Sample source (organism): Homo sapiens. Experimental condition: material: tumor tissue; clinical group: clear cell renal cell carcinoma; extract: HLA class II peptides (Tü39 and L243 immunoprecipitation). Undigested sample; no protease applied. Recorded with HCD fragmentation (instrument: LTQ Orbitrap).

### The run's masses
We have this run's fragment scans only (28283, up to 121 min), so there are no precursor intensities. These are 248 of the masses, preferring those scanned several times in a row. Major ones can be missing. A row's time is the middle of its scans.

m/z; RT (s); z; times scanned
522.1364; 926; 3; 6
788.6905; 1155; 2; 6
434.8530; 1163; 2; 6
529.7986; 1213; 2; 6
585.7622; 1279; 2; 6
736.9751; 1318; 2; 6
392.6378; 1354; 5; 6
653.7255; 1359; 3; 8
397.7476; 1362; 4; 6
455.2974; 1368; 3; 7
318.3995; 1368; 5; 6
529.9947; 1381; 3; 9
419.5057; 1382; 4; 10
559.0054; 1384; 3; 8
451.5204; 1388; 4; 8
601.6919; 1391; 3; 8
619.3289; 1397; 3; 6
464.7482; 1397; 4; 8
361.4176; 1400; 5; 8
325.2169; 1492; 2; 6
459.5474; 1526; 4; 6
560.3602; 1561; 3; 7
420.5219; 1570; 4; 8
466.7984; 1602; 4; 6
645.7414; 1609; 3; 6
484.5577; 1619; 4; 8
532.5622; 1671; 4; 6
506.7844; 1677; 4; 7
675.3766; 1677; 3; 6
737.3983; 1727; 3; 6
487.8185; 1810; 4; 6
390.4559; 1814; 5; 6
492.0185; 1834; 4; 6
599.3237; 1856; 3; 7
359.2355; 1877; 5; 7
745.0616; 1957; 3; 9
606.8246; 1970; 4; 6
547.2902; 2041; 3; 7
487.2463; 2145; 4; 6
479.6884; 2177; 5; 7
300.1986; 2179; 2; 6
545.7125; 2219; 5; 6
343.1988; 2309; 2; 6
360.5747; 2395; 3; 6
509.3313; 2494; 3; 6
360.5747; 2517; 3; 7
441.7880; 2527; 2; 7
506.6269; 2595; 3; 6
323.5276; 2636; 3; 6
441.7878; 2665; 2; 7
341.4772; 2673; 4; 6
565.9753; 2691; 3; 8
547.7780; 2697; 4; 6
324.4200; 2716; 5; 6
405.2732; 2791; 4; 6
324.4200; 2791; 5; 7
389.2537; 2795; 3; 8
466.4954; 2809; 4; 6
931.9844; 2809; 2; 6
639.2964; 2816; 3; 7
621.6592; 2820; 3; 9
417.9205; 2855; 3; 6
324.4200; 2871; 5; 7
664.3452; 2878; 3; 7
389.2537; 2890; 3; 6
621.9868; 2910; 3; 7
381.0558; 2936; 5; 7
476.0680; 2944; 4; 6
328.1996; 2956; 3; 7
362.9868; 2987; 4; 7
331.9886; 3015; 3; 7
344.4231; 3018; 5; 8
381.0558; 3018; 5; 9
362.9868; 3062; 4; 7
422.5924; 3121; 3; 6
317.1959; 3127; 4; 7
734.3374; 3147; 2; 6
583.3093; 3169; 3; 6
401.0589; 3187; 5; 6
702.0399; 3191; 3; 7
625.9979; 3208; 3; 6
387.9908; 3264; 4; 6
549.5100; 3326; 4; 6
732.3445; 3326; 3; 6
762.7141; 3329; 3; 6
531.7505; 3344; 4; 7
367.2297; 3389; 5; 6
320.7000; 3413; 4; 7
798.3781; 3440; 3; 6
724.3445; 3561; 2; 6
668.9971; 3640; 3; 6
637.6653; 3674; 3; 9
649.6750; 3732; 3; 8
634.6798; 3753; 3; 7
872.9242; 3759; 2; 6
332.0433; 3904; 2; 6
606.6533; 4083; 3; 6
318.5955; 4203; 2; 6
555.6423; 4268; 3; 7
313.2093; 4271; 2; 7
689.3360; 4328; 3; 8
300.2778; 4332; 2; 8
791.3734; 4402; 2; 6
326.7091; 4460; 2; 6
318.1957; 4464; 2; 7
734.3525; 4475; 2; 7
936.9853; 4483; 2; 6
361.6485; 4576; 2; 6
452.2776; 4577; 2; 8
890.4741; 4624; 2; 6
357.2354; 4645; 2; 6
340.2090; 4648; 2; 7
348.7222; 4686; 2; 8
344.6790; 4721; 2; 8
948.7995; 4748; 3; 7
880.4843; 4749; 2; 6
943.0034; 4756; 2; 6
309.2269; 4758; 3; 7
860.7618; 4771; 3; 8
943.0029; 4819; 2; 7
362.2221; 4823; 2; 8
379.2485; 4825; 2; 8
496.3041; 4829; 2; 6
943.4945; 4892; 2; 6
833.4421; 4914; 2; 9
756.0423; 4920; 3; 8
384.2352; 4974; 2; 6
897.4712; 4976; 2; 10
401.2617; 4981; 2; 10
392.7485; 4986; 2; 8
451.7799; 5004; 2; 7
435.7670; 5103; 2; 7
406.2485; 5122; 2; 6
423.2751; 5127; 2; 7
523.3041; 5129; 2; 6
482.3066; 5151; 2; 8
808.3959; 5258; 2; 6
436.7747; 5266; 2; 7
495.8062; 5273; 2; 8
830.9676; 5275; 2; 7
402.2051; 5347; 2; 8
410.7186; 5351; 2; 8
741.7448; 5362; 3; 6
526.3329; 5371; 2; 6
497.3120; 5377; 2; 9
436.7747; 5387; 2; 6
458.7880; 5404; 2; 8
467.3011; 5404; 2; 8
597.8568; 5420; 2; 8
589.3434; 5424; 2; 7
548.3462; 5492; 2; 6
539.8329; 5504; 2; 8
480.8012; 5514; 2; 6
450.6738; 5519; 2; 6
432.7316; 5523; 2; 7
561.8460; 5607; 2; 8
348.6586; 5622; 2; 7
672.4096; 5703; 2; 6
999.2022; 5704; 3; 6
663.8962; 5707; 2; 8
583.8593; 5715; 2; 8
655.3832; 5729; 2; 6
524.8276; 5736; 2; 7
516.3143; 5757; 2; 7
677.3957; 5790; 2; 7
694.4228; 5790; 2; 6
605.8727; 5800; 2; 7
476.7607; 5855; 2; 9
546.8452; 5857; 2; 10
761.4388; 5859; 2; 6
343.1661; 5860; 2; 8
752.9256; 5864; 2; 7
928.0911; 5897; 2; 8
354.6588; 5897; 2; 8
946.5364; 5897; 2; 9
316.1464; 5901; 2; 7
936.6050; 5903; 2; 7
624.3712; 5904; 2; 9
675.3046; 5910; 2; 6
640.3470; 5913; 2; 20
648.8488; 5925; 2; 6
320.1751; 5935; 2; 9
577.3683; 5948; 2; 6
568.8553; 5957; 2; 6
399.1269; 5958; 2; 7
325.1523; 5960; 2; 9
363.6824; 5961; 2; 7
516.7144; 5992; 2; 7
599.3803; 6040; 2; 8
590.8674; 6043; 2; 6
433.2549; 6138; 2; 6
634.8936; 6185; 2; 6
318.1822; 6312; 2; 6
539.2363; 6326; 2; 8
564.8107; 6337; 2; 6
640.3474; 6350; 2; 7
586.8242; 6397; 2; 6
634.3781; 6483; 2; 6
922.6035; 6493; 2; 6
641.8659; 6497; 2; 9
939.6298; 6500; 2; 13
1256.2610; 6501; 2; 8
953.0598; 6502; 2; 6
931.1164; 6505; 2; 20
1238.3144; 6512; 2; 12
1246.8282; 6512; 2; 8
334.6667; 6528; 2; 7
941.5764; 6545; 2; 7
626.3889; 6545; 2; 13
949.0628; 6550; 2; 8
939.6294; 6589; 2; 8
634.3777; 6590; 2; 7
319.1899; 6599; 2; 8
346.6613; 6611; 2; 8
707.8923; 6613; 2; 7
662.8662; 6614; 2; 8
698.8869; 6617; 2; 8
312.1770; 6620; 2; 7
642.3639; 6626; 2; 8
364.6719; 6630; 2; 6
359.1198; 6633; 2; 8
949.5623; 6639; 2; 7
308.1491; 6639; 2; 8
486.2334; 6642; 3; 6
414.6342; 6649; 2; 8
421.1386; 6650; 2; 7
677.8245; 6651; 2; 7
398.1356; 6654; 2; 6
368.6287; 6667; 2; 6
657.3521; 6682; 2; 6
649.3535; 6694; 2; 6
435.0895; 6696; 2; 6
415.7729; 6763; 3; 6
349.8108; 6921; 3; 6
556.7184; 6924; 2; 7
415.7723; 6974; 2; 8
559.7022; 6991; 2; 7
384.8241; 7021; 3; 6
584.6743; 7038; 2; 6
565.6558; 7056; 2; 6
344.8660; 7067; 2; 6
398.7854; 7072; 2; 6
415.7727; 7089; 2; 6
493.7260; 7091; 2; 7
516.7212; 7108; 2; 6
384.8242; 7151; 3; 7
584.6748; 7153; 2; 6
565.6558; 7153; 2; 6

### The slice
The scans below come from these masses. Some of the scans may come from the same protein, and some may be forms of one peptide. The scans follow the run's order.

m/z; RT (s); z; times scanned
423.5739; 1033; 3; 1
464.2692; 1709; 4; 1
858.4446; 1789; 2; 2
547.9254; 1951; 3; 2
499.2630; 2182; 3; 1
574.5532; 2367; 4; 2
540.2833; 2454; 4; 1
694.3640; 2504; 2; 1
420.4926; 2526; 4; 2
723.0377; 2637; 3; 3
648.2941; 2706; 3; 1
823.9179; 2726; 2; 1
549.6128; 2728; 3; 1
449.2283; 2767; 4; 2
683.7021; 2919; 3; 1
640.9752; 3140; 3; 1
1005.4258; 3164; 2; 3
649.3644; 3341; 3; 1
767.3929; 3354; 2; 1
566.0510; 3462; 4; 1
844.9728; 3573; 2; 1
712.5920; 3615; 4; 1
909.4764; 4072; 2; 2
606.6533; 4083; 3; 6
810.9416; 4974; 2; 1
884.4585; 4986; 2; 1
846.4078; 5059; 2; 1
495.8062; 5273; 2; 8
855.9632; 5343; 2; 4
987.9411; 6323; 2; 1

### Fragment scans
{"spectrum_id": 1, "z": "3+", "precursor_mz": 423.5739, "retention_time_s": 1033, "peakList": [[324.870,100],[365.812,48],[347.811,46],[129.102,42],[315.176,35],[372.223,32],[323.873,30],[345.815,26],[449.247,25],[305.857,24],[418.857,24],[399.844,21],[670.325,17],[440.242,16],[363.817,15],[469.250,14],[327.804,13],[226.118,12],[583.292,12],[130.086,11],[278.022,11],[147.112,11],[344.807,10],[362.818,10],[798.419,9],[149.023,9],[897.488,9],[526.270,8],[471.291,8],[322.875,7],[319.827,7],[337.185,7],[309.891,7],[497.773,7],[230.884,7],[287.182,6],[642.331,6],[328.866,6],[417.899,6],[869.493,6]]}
First choice: RSAPGGGSKVPQK, 99%
Peak assignments:
147.112,y1
372.223,y3
471.291,y4
315.176,b3
469.250,b5
526.270,b6
583.292,b7
670.325,b8
798.419,b9
897.488,b10
449.247,b10^2
497.773,b11^2
129.102,y1-H2O
130.086,y1-NH3
440.242,b10-H2O^2
287.182,a3
642.331,a8
869.493,a10
417.899,p-NH3^3
226.118,internal-APG

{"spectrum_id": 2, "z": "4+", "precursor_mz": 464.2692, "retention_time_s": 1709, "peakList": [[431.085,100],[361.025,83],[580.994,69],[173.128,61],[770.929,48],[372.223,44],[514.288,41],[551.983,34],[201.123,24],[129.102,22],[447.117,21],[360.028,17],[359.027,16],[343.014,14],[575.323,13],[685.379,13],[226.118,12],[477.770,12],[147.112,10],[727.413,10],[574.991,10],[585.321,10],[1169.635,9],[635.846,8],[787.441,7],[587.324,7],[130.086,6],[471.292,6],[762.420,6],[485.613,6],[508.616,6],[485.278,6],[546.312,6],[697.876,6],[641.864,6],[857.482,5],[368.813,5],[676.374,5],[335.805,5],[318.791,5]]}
Compared with scan 1, this peptide measures about 585.35 Da heavier. Recurring here: scan 1's y1, y3 and y4.
First choice: LSISGKRSAPGGGSKVPQK, 99%
Peak assignments:
147.112,y1
372.223,y3
471.292,y4
857.482,y9
477.770,y10^2
727.413,y15^2
485.278,y15^3
770.929,y16^2
514.288,y16^3
551.983,y17^3
580.994,y18^3
201.123,b2
129.102,y1-H2O
130.086,y1-NH3
762.420,y16-NH3^2
173.128,a2
226.118,internal-PQ
485.613,y15^3 isotope

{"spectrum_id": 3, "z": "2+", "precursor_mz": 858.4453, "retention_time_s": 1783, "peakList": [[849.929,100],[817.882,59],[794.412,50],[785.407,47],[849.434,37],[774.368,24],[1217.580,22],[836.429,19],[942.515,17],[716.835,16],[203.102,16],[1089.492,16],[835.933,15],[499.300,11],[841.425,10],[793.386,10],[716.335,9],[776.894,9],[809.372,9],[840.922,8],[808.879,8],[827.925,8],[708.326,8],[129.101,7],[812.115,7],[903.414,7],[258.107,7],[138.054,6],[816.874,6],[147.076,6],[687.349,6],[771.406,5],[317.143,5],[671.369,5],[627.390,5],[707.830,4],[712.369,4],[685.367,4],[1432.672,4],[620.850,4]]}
First choice: ITQRKWEAAREAEQ, 99%
Peak assignments:
147.076,y1
774.368,y7
903.414,y8
1089.492,y9
1217.580,y10
687.349,y11^2
499.300,b4
627.390,b5
942.515,b7
620.850,b10^2
685.367,b11^2
785.407,b13^2
258.107,y2-H2O
793.386,y13-NH3^2
712.369,b12-NH3^2
776.894,b13-NH3^2
849.434,p-H2O^2
849.929,p-NH3^2

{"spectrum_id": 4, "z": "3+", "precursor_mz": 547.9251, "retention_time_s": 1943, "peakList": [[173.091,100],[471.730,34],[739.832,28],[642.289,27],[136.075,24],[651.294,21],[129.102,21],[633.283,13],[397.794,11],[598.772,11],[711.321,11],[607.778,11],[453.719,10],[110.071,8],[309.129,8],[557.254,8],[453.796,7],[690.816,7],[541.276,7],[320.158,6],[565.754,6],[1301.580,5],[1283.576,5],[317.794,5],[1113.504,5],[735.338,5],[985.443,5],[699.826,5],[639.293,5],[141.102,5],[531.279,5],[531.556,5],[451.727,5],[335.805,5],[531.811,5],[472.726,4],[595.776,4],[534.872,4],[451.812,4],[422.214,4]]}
First choice: NGHLYREDQTSPAPG, 99%
Peak assignments:
173.091,y2
309.129,b3
422.214,b4
985.443,b8
1113.504,b9
557.254,b9^2
607.778,b10^2
1301.580,b11
651.294,b11^2
699.826,b12^2
735.338,b13^2
598.772,b10-H2O^2
1283.576,b11-H2O
642.289,b11-H2O^2
690.816,b12-H2O^2
110.071,immonium H
136.075,immonium Y

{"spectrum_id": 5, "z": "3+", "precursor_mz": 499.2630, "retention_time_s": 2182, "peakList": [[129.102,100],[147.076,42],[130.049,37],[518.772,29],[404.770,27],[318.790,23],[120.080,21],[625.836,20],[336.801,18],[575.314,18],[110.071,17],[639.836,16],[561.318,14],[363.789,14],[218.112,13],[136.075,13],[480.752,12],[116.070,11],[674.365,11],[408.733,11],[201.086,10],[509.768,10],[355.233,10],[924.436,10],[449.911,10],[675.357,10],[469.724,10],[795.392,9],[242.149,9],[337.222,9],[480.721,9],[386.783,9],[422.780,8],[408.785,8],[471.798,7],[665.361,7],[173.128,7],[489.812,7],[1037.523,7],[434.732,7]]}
First choice: (ac)-AKIAKTHEDIEAQ, 95%
Peak assignments:
147.076,y1
218.112,y2
242.149,b2
355.233,b3
518.772,b9^2
575.314,b10^2
639.836,b11^2
675.357,b12^2
130.049,y1-NH3
201.086,y2-NH3
337.222,b3-H2O
509.768,b9-H2O^2
110.071,immonium H

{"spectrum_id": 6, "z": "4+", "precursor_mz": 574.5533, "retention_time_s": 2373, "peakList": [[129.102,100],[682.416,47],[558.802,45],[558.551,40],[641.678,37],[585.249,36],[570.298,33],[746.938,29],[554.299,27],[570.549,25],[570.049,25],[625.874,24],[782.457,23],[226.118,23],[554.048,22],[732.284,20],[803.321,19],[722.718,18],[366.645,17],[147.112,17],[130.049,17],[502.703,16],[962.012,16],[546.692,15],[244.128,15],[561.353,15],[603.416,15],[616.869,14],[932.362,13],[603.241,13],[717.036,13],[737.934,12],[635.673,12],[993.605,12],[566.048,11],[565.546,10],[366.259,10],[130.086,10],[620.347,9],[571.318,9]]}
First choice: (ac)-SDKPDM(ox)AEIEKFDKSKLKK, 99%
Peak assignments:
147.112,y1
603.416,y5
366.259,y6^2
993.605,y8
561.353,y9^2
625.874,y10^2
682.416,y11^2
746.938,y12^2
782.457,y13^2
962.012,y16^2
641.678,y16^3
722.718,y18^3
130.049,b1
585.249,b5
732.284,b6
366.645,b6^2
803.321,b7
932.362,b8
717.036,b18^3
129.102,y1-H2O
130.086,y1-NH3
616.869,y10-H2O^2
737.934,y12-H2O^2
558.551,p-CH4SO^4
570.049,p-H2O^4
570.298,p-NH3^4
244.128,internal-DK
558.802,p-CH4SO^4 isotope
570.549,p-NH3^4 isotope

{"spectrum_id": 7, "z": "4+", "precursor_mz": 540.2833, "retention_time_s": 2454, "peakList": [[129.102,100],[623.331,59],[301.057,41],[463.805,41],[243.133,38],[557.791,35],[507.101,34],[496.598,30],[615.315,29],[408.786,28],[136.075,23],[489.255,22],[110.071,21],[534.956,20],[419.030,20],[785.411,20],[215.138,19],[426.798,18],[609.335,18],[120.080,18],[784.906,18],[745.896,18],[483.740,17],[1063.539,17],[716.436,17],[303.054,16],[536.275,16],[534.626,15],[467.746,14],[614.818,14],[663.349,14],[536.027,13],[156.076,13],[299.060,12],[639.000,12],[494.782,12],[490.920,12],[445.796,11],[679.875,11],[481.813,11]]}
First choice: KDPANRRYEVPLETPHVH, 90%
Peak assignments:
156.076,y1
489.255,y4
639.000,y16^3
615.315,b10^2
784.906,b13^2
536.027,p-NH3^4
110.071,immonium H
136.075,immonium Y
536.275,p-NH3^4 isotope
785.411,b13^2 isotope

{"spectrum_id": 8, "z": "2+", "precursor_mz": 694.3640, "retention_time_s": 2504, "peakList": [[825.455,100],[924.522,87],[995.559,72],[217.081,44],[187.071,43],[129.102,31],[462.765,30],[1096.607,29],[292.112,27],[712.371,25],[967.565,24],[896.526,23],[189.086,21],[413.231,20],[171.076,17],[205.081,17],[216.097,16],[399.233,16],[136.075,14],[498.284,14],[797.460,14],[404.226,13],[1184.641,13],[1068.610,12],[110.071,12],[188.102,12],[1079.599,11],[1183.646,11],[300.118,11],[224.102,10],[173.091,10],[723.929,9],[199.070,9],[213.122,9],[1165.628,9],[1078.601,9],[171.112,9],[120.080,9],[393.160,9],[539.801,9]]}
First choice: NTPRAATIVATSEG, 99%
Peak assignments:
205.081,y2
292.112,y3
393.160,y4
216.097,b2
712.371,b7
825.455,b8
413.231,b8^2
924.522,b9
462.765,b9^2
995.559,b10
498.284,b10^2
1096.607,b11
1183.646,b12
187.071,y2-H2O
199.070,b2-NH3
404.226,b8-H2O^2
1078.601,b11-H2O
539.801,b11-H2O^2
1165.628,b12-H2O
188.102,a2
797.460,a8
896.526,a9
967.565,a10
1068.610,a11
171.076,internal-TS-H2O
171.112,internal-VA
173.091,internal-AT
189.086,internal-TS
217.081,internal-SE
1079.599,b11-H2O isotope
1184.641,b12 isotope

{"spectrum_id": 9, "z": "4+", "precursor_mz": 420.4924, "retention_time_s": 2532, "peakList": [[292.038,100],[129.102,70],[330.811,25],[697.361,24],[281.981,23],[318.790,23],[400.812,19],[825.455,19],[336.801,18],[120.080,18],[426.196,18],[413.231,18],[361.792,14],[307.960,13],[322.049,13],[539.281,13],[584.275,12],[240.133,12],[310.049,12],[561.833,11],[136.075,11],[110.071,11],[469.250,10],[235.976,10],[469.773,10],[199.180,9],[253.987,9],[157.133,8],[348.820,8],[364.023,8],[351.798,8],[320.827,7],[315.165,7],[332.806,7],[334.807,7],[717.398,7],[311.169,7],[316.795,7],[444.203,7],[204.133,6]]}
First choice: EKADIALIKIDHQGK, 99%
Peak assignments:
204.133,y2
469.250,y4
584.275,y5
697.361,y6
825.455,y7
413.231,y7^2
469.773,y8^2
561.833,y10^2
444.203,b4
129.102,y1-H2O
315.165,y3-NH3
240.133,b2-H2O
311.169,b3-H2O
426.196,b4-H2O
539.281,b5-H2O
110.071,immonium H

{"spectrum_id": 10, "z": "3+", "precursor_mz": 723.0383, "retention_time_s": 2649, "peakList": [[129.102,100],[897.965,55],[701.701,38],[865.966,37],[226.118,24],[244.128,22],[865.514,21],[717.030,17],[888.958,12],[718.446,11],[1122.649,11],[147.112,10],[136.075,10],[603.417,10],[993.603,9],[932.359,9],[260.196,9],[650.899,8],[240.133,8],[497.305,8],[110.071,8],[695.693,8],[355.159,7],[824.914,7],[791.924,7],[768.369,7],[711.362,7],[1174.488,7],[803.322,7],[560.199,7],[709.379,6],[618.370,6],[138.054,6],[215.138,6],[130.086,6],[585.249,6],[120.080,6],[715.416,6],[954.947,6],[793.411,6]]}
Relative to scan 6, this peptide measures about 128.09 Da lighter. Recurring here: that scan's b5, b7, b8 and y1. Moved by the same mass, divided by the ion's charge: scan 6's y8 to 865.514 (y7 here), y9^2 to 497.305 (y8^2 here), y11^2 to 618.370 (y10^2 here), y16^2 to 897.965 (y15^2 here).
First choice: (ac)-SDKPDM(ox)AEIEKFDKSKLK, 99%
Peak assignments:
147.112,y1
260.196,y2
603.417,y5
718.446,y6
865.514,y7
993.603,y8
497.305,y8^2
1122.649,y9
618.370,y10^2
791.924,y13^2
897.965,y15^2
585.249,b5
803.322,b7
932.359,b8
1174.488,b10
129.102,y1-H2O
130.086,y1-NH3
865.966,y15-CH4SO^2
888.958,y15-H2O^2
355.159,b3-H2O
701.701,p-CH4SO^3
717.030,p-H2O^3
244.128,internal-DK
560.199,internal-PDM(ox)AE
120.080,immonium F

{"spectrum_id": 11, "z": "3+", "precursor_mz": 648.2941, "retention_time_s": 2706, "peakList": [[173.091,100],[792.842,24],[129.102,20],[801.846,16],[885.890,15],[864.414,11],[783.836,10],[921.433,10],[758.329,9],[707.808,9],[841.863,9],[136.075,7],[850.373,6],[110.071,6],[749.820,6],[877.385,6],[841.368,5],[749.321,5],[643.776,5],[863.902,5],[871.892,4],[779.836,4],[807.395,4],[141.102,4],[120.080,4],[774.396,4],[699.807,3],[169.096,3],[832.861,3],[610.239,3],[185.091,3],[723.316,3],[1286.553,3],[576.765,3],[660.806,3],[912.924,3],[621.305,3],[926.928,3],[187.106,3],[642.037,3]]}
Compared with scan 4, this peptide measures about 301.11 Da heavier. Shared peaks include scan 4's y2. Shifted by that mass, divided by the ion's charge: scan 4's b3 to 610.239 (b5 here), b4 to 723.316 (b6 here), b8 to 1286.553 (b10 here), b9^2 to 707.808 (b11^2 here), b10^2 to 758.329 (b12^2 here).
First choice: WDNGHLYREDQTSPAPG, 99%
Peak assignments:
173.091,y2
610.239,b5
723.316,b6
1286.553,b10
643.776,b10^2
707.808,b11^2
758.329,b12^2
801.846,b13^2
850.373,b14^2
885.890,b15^2
749.321,b12-H2O^2
749.820,b12-NH3^2
792.842,b13-H2O^2
841.368,b14-H2O^2
841.863,b14-NH3^2
877.385,b15-NH3^2
141.102,internal-PA-CO
169.096,internal-PA
185.091,internal-SP
110.071,immonium H
136.075,immonium Y

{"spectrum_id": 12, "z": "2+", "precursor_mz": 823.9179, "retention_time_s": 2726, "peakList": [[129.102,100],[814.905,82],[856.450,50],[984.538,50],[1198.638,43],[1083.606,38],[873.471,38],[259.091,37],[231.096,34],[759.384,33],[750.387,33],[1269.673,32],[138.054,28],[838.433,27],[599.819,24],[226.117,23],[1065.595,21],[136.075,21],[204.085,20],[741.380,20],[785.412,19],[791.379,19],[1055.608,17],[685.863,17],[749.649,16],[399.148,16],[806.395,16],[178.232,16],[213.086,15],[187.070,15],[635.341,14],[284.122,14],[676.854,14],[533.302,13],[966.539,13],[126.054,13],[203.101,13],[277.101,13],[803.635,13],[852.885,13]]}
First choice: EGSEIRLAKVDATEE, 99%
Peak assignments:
277.101,y2
791.379,y7
759.384,y14^2
187.070,b2
785.412,b7
856.450,b8
984.538,b9
1083.606,b10
1198.638,b11
599.819,b11^2
1269.673,b12
635.341,b12^2
685.863,b13^2
750.387,b14^2
259.091,y2-H2O
838.433,b8-H2O
966.539,b9-H2O
1065.595,b10-H2O
533.302,b10-H2O^2
676.854,b13-H2O^2
741.380,b14-H2O^2
1055.608,a10
814.905,p-H2O^2
203.101,internal-TE-CO
213.086,internal-TE-H2O
231.096,internal-TE

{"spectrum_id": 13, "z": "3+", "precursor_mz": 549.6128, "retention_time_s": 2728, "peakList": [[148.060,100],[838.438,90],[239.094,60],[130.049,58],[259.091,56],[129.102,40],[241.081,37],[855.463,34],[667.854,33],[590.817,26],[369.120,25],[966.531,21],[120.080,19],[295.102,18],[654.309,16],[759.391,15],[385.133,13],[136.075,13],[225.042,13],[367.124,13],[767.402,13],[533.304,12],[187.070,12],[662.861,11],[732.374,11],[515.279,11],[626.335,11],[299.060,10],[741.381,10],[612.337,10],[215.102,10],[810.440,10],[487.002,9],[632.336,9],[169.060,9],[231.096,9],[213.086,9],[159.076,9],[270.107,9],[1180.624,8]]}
First choice: EGSEIRLAKVDATEE, 60%
Peak assignments:
148.060,y1
759.391,y14^2
187.070,b2
130.049,y1-H2O
259.091,y2-H2O
169.060,b2-H2O
385.133,b4-H2O
654.309,b6-H2O
767.402,b7-H2O
838.438,b8-H2O
966.531,b9-H2O
533.304,b10-H2O^2
1180.624,b11-H2O
590.817,b11-H2O^2
626.335,b12-H2O^2
741.381,b14-H2O^2
159.076,a2
213.086,internal-TE-H2O
215.102,internal-VD
231.096,internal-TE

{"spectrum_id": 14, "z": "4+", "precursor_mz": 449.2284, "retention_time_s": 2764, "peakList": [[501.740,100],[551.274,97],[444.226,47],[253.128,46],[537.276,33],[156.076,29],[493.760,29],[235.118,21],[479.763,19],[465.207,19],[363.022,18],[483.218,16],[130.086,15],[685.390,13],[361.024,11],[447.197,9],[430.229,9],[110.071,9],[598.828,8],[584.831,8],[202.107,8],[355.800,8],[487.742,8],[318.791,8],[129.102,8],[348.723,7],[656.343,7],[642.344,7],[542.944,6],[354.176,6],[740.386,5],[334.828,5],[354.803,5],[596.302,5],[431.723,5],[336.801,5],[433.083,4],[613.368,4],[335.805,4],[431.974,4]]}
First choice: DPANRRYEVPLETPH, 99%
Peak assignments:
156.076,y1
253.128,y2
354.176,y3
483.218,y4
596.302,y5
501.740,b8^2
334.828,b8^3
551.274,b9^2
656.343,b11^2
235.118,y2-H2O
465.207,y4-H2O
110.071,immonium H

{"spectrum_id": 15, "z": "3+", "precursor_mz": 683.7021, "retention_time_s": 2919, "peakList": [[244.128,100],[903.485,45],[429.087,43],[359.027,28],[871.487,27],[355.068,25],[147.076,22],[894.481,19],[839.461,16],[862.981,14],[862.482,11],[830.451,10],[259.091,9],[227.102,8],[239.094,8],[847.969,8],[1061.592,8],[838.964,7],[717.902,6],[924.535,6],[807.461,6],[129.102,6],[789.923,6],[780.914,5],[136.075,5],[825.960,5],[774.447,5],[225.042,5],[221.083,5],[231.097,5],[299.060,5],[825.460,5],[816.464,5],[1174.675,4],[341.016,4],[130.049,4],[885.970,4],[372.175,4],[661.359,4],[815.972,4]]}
First choice: EEILM(ox)LHNKLRGQVQPQ, 90%
Peak assignments:
147.076,y1
244.128,y2
259.091,b2
372.175,b3
789.923,b13^2
839.461,b14^2
903.485,b15^2
130.049,y1-NH3
227.102,y2-NH3
780.914,b13-H2O^2
830.451,b14-H2O^2
894.481,b15-H2O^2
231.097,a2

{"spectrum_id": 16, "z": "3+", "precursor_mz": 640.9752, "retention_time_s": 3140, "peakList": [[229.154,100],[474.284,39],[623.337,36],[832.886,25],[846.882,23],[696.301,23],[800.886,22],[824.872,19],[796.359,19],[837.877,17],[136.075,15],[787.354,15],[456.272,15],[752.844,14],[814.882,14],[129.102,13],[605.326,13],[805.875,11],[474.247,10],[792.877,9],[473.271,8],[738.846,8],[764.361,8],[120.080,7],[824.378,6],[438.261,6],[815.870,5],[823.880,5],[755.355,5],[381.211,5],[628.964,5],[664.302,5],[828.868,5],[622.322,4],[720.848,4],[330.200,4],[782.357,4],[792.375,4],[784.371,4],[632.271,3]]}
First choice: RRDSYYM(ox)TSSQLSTPL, 90%
Peak assignments:
229.154,y2
330.200,y3
632.271,b10^2
696.301,b11^2
752.844,b12^2
796.359,b13^2
846.882,b14^2
787.354,b13-H2O^2
837.877,b14-H2O^2
136.075,immonium Y

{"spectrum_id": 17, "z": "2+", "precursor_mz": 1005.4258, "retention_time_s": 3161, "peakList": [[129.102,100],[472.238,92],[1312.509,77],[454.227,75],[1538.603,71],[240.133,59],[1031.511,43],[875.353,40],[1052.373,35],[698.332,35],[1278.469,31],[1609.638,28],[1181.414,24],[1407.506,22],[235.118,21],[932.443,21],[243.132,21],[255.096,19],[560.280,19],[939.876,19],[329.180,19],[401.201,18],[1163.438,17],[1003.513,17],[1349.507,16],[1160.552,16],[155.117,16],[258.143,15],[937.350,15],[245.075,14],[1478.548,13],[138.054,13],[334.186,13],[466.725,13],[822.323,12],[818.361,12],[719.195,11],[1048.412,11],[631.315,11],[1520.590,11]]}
First choice: (ac)-TEKAPEPHVEEDDDDEL, 99%
Peak assignments:
1312.509,y11
1538.603,y13
1609.638,y14
401.201,b3
472.238,b4
698.332,b6
932.443,b8
466.725,b8^2
1031.511,b9
1160.552,b10
875.353,b15^2
939.876,b16^2
243.132,y2-H2O
1520.590,y13-H2O
255.096,b2-H2O
454.227,b4-H2O
1003.513,a9
235.118,internal-PH
240.133,internal-EK-H2O
245.075,internal-ED
258.143,internal-EK
329.180,internal-EKA
334.186,internal-PHV
560.280,internal-PEPHV

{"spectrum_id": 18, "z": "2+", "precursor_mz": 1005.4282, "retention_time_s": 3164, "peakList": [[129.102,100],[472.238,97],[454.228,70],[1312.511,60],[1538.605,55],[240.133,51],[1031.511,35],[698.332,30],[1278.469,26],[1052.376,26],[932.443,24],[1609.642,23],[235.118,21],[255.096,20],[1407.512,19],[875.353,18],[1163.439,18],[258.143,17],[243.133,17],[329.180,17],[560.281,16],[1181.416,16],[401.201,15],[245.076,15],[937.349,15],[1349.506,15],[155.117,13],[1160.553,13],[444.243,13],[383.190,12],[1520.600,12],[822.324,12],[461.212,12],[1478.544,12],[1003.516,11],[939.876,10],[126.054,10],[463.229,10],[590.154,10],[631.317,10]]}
Same precursor as scan 17 and at about the same time. Shared peaks include that scan's b8, b9, b10, b15^2, b16^2, y11, y13 and y14.
First choice: (ac)-TEKAPEPHVEEDDDDEL, 99%
Peak assignments:
1312.511,y11
1538.605,y13
1609.642,y14
401.201,b3
472.238,b4
698.332,b6
932.443,b8
1031.511,b9
1160.553,b10
875.353,b15^2
939.876,b16^2
243.133,y2-H2O
1520.600,y13-H2O
255.096,b2-H2O
383.190,b3-H2O
454.228,b4-H2O
444.243,a4
1003.516,a9
235.118,internal-PH
240.133,internal-EK-H2O
245.076,internal-ED
258.143,internal-EK
329.180,internal-EKA
461.212,internal-PEPH
463.229,internal-EPHV
560.281,internal-PEPHV

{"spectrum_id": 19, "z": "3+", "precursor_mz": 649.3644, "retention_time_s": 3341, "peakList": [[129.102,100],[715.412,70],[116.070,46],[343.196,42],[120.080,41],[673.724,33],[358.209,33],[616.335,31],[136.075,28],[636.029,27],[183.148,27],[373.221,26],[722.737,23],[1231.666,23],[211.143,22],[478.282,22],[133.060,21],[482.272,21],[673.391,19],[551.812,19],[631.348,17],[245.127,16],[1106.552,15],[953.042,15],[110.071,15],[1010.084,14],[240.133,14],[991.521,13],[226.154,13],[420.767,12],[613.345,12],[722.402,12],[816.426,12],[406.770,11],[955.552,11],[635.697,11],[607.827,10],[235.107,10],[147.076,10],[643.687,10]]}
First choice: KEKKVNIDFEPFKPIN, 90%
Peak assignments:
133.060,y1
343.196,y3
715.412,y6
358.209,y6^2
991.521,y8
1106.552,y9
420.767,b7^2
955.552,b8
478.282,b8^2
551.812,b9^2
1231.666,b10
616.335,b10^2
240.133,b2-H2O
607.827,b10-NH3^2
643.687,p-NH3^3
183.148,internal-PI-CO
211.143,internal-PI
226.154,internal-KP
245.127,internal-PF
373.221,internal-PFK
120.080,immonium F

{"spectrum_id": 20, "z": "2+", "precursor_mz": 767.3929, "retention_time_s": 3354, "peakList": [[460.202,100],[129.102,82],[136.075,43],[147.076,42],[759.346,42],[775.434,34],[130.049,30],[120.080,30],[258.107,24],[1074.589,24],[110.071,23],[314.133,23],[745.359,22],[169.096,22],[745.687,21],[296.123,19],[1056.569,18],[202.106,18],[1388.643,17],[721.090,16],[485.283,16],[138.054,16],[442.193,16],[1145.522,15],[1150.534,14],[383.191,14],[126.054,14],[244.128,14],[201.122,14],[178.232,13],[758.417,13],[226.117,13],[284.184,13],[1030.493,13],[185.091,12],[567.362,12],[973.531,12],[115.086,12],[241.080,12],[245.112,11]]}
First choice: IKEFGSLPTTPSEQ, 90%
Peak assignments:
147.076,y1
460.202,y4
759.346,y7
775.434,b7
973.531,b9
1074.589,b10
130.049,y1-NH3
258.107,y2-H2O
442.193,y4-H2O
1056.569,b10-H2O
185.091,internal-PS
201.122,internal-SL
296.123,internal-PSE-H2O
314.133,internal-PSE
120.080,immonium F

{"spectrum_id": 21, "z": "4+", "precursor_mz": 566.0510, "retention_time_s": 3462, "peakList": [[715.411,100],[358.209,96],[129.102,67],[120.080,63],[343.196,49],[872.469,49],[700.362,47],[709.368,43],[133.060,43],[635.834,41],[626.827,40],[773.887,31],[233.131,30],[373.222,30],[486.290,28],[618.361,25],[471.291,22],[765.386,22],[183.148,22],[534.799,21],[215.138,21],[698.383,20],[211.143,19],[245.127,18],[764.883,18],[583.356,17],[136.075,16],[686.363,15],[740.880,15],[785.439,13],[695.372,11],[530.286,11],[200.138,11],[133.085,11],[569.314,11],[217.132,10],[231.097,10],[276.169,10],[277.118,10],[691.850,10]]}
Relative to scan 19, this peptide measures about 315.10 Da heavier. Shared peaks include that scan's y1, y3, y6 and y6^2. Moved by the same mass, divided by the ion's charge: that scan's b8^2 to 635.834 (b11^2 here), b9^2 to 709.368 (b12^2 here), b10^2 to 773.887 (b13^2 here).
First choice: EEGKEKKVNIDFEPFKPIN, 90%
Peak assignments:
133.060,y1
343.196,y3
471.291,y4
618.361,y5
715.411,y6
358.209,y6^2
635.834,b11^2
709.368,b12^2
773.887,b13^2
698.383,y6-NH3
569.314,b10-H2O^2
626.827,b11-H2O^2
700.362,b12-H2O^2
764.883,b13-H2O^2
231.097,a2
183.148,internal-PI-CO
211.143,internal-PI
217.132,internal-PF-CO
245.127,internal-PF
276.169,internal-FK
277.118,internal-FE
373.222,internal-PFK
583.356,internal-PFKPI
120.080,immonium F
765.386,b13-H2O^2 isotope

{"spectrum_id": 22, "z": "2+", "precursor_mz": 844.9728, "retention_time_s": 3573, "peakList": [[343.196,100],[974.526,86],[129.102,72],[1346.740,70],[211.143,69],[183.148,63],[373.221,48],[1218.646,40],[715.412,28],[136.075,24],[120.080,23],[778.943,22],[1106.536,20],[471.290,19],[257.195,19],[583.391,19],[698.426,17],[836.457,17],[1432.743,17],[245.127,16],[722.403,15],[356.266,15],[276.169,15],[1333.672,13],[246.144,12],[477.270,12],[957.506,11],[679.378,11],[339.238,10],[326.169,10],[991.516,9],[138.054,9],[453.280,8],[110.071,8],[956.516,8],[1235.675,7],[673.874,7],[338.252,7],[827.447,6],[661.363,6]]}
Compared with scan 19, the neutral mass is about 257.14 Da lighter. Recurring here: scan 19's y3, y6 and y8. Shifted by that mass: that scan's b10 to 974.526 (b8 here).
First choice: KKVNIDFEPFKPIN, 99%
Peak assignments:
246.144,y2
343.196,y3
471.290,y4
715.412,y6
991.516,y8
1333.672,y11
1432.743,y12
257.195,b2
356.266,b3
583.391,b5
974.526,b8
1218.646,b10
1346.740,b11
673.874,b11^2
722.403,b12^2
778.943,b13^2
326.169,y3-NH3
338.252,b3-H2O
339.238,b3-NH3
453.280,b4-NH3
956.516,b8-H2O
957.506,b8-NH3
836.457,p-NH3^2
183.148,internal-PI-CO
211.143,internal-PI
245.127,internal-PF
276.169,internal-FK
373.221,internal-PFK
120.080,immonium F

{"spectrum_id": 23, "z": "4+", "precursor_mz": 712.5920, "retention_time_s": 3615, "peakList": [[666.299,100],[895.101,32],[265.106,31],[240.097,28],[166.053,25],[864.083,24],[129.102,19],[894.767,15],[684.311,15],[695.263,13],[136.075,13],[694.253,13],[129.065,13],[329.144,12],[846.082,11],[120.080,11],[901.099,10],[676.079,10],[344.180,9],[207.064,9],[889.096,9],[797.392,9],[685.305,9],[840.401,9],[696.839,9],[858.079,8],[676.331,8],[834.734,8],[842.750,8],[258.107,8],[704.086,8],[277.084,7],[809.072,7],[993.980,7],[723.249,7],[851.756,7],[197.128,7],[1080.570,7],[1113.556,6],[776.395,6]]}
First choice: (ac)-SQAEFEKAAEEVRHLKTKPSDEEM(ox), 90%
Peak assignments:
166.053,y1
723.249,y6
797.392,y20^3
840.401,y21^3
864.083,y22^3
258.107,b2
329.144,b3
851.756,b22^3
894.767,b23^3
277.084,y2-H2O
240.097,b2-H2O
120.080,immonium F
895.101,b23^3 isotope

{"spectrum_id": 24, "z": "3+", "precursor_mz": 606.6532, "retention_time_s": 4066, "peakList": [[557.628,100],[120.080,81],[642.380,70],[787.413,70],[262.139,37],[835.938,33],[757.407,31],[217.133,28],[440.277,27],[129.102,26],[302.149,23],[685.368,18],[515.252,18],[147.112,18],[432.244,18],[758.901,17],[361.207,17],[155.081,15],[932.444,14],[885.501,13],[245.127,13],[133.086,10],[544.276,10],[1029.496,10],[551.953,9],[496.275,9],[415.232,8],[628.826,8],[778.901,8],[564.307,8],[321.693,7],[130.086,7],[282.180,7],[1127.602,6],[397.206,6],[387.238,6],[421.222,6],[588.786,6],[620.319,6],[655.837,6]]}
First choice: FPGFLENQKDPLAVDK, 99%
Peak assignments:
147.112,y1
262.139,y2
361.207,y3
432.244,y4
642.380,y6
321.693,y6^2
757.407,y7
885.501,y8
1127.602,y10
564.307,y10^2
628.826,y11^2
685.368,y12^2
758.901,y13^2
787.413,y14^2
835.938,y15^2
557.628,y15^3
245.127,b2
302.149,b3
588.786,b10^2
778.901,b14^2
129.102,y1-H2O
130.086,y1-NH3
217.133,a2
155.081,internal-PG
282.180,internal-PLA
397.206,internal-DPLA
415.232,internal-PGFL
496.275,internal-PLAVD
544.276,internal-PGFLE
120.080,immonium F

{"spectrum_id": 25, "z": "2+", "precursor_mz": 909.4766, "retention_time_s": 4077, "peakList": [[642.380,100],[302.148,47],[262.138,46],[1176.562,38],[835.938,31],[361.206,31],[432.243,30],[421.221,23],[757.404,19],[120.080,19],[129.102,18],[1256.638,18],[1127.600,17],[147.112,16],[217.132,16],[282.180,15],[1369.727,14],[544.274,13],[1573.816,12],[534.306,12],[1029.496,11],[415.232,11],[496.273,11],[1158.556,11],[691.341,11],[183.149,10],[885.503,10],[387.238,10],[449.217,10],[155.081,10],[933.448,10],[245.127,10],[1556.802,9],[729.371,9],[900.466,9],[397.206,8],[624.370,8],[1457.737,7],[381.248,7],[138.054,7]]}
Same neutral mass as scan 24, at another charge and at about the same time. Shared peaks include scan 24's y2, y3, y4, y6, y7, y8, y10 and y15^2.
First choice: FPGFLENQKDPLAVDK, 99%
Peak assignments:
147.112,y1
262.138,y2
361.206,y3
432.243,y4
642.380,y6
757.404,y7
885.503,y8
1127.600,y10
1256.638,y11
1369.727,y12
1573.816,y14
835.938,y15^2
245.127,b2
302.148,b3
449.217,b4
691.341,b6
933.448,b8
1176.562,b10
1457.737,b13
729.371,b13^2
1556.802,b14
129.102,y1-H2O
624.370,y6-H2O
1158.556,b10-H2O
217.132,a2
421.221,a4
900.466,p-H2O^2
155.081,internal-PG
282.180,internal-PLA
381.248,internal-PLAV
397.206,internal-DPLA
415.232,internal-PGFL
496.273,internal-PLAVD
544.274,internal-PGFLE
120.080,immonium F

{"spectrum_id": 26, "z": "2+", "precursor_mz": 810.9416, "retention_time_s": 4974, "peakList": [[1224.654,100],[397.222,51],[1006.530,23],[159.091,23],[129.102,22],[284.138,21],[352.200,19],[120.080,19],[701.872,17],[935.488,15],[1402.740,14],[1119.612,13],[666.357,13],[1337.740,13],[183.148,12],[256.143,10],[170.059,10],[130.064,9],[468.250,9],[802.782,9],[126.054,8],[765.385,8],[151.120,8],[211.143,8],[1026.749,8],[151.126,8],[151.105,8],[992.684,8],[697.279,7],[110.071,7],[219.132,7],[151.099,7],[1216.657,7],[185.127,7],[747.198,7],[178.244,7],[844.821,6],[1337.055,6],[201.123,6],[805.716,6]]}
First choice: WPIPGERIPDVAALS, 90%
Peak assignments:
219.132,y2
1224.654,y12
1337.740,y13
284.138,b2
397.222,b3
666.357,b12^2
1402.740,b13
701.872,b13^2
201.123,y2-H2O
256.143,a2
183.148,internal-PI-CO
185.127,internal-AL
211.143,internal-PI
159.091,immonium W

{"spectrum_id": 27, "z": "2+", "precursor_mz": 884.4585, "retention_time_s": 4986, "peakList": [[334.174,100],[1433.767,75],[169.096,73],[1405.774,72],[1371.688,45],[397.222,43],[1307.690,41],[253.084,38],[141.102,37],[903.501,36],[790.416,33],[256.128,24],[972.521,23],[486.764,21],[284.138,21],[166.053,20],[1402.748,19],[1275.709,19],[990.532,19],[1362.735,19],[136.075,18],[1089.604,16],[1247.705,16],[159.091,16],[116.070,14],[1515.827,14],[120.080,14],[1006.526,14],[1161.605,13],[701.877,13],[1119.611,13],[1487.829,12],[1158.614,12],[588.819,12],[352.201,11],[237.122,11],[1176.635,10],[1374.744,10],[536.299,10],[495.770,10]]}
Compared with scan 26, this peptide measures about 147.03 Da heavier. The peaks in common include scan 26's b2, b3, b13 and b13^2. Moved by the same mass: scan 26's y12 to 1371.688 (y13 here).
First choice: WPIPGERIPDVAALSM(ox), 90%
Peak assignments:
166.053,y1
253.084,y2
1371.688,y13
284.138,b2
397.222,b3
1161.605,b10
1402.748,b13
701.877,b13^2
1515.827,b14
1307.690,y13-CH4SO
1374.744,a13
1487.829,a14
159.091,immonium W

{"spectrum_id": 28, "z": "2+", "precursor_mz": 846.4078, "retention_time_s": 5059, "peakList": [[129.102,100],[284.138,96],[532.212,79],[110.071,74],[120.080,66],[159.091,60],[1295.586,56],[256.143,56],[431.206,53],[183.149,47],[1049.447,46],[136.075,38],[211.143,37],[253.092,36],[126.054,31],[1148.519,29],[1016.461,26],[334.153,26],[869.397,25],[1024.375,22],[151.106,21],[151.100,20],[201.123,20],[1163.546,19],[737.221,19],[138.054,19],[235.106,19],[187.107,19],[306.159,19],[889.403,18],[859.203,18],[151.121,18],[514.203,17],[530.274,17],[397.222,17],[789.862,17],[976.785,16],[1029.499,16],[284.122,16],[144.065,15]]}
First choice: IPWFVSDTTIHDFN, 90%
Peak assignments:
532.212,y4
1049.447,y9
1148.519,y10
1295.586,y11
789.862,y13^2
211.143,b2
397.222,b3
514.203,y4-H2O
1029.499,b9-H2O
183.149,a2
187.107,internal-VS
253.092,internal-HD
256.143,internal-PW-CO
284.138,internal-PW
306.159,internal-WF-CO
334.153,internal-WF
431.206,internal-PWF
530.274,internal-PWFV
110.071,immonium H
120.080,immonium F
159.091,immonium W

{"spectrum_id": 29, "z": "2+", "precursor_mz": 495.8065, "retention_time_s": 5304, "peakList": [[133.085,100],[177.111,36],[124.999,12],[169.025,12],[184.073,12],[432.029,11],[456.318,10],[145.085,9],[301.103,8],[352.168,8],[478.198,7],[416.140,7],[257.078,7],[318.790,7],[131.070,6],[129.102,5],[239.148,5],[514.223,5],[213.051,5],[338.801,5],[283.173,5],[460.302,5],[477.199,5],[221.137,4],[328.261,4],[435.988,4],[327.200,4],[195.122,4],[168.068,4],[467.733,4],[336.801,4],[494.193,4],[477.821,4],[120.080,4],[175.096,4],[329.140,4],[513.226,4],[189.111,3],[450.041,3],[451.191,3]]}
First choice: unidentified

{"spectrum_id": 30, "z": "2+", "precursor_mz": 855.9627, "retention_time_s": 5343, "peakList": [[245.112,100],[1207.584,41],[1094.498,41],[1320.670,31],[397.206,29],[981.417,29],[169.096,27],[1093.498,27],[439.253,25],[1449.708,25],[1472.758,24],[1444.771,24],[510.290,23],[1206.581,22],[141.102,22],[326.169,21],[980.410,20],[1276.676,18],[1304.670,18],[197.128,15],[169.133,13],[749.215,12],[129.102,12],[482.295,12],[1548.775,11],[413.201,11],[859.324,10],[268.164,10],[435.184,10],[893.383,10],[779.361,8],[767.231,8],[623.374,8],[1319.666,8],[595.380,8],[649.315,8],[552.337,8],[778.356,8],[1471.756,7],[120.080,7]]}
First choice: VEPLLARQLYYFAQ, 40%
Peak assignments:
326.169,b3
439.253,b4
552.337,b5
623.374,b6
595.380,a6
120.080,immonium F

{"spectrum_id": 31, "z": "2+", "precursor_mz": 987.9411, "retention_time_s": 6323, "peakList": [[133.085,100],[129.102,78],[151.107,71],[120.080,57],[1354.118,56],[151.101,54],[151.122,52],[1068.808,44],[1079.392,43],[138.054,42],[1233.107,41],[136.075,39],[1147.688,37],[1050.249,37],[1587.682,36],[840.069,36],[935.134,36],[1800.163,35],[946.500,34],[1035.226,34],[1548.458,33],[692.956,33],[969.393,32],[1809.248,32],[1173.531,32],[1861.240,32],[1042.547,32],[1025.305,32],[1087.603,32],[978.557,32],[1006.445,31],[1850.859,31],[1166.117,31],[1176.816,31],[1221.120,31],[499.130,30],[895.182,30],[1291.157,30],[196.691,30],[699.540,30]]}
First choice: unassigned

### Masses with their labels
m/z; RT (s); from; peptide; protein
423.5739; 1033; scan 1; RSAPGGGSKVPQK; NPM1
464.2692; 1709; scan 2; LSISGKRSAPGGGSKVPQK; NPM1
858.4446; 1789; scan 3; ITQRKWEAAREAEQ; HLA-B
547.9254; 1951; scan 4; NGHLYREDQTSPAPG; PIK3IP1
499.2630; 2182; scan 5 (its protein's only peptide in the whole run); (ac)-AKIAKTHEDIEAQ; SF3B1 (rests on one peptide)
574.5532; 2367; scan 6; (ac)-SDKPDM(ox)AEIEKFDKSKLKK; TMSB4X
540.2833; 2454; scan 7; KDPANRRYEVPLETPHVH; GAA
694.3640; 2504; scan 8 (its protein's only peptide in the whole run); NTPRAATIVATSEG; PRKAR2A (rests on one peptide)
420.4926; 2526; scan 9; EKADIALIKIDHQGK; HTRA1
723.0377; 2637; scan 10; (ac)-SDKPDM(ox)AEIEKFDKSKLK; TMSB4X
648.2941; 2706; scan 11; WDNGHLYREDQTSPAPG; PIK3IP1
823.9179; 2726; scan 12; EGSEIRLAKVDATEE; P4HB
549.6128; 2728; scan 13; EGSEIRLAKVDATEE (uncertain); P4HB, if the peptide is right
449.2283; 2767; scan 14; DPANRRYEVPLETPH; GAA
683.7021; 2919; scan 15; EEILM(ox)LHNKLRGQVQPQ; CRISPLD2
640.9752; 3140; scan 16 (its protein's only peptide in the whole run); RRDSYYM(ox)TSSQLSTPL; Immunoglobulin delta heavy chain (P0DOX3) (or a close relative) (rests on one peptide)
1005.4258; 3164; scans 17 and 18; (ac)-TEKAPEPHVEEDDDDEL; ARHGDIB
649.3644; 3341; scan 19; KEKKVNIDFEPFKPIN; ETF1
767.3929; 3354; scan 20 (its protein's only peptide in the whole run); IKEFGSLPTTPSEQ; STX7 (rests on one peptide)
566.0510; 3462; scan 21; EEGKEKKVNIDFEPFKPIN; ETF1
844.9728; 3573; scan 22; KKVNIDFEPFKPIN; ETF1
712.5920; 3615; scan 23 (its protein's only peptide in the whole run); (ac)-SQAEFEKAAEEVRHLKTKPSDEEM(ox); DBI (rests on one peptide)
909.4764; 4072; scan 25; FPGFLENQKDPLAVDK; S100A10
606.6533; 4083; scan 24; FPGFLENQKDPLAVDK; S100A10
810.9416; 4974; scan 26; WPIPGERIPDVAALS; ATP6AP2
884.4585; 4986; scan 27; WPIPGERIPDVAALSM(ox); ATP6AP2
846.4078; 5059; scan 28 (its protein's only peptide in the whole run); IPWFVSDTTIHDFN; ARMT1 (rests on one peptide)
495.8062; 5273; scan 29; probably an ethoxylated polymer, one of a series with steps of C2H4O; -
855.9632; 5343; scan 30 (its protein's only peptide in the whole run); VEPLLARQLYYFAQ (only a guess); IRF4, if the peptide is right (rests on one peptide)
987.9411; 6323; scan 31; unassigned; -

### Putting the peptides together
- Scans 1 and 2: 2 peptides of Nucleophosmin (NPM1, P06748). These scans cover residues 136-154 of its 294 residues.
- Scans 4 and 11: 2 peptides of Phosphoinositide-3-kinase-interacting protein 1 (PIK3IP1, Q96FE7). These scans cover residues 27-43 of its 263 residues.
- Scans 6 and 10: 2 peptides of Thymosin beta-4 (TMSB4X, P62328). These scans cover residues 2-20 of its 44 residues.
- Scans 7 and 14: 2 peptides of Lysosomal alpha-glucosidase (GAA, P10253). These scans cover residues 184-201 of its 952 residues.
- Scans 19, 21 and 22: 3 peptides of Eukaryotic peptide chain release factor subunit 1 (ETF1, P62495). These scans cover residues 103-121 of its 437 residues.
- Scans 26 and 27: 2 peptides of Renin receptor (ATP6AP2, O75787). These scans cover residues 35-50 of its 350 residues.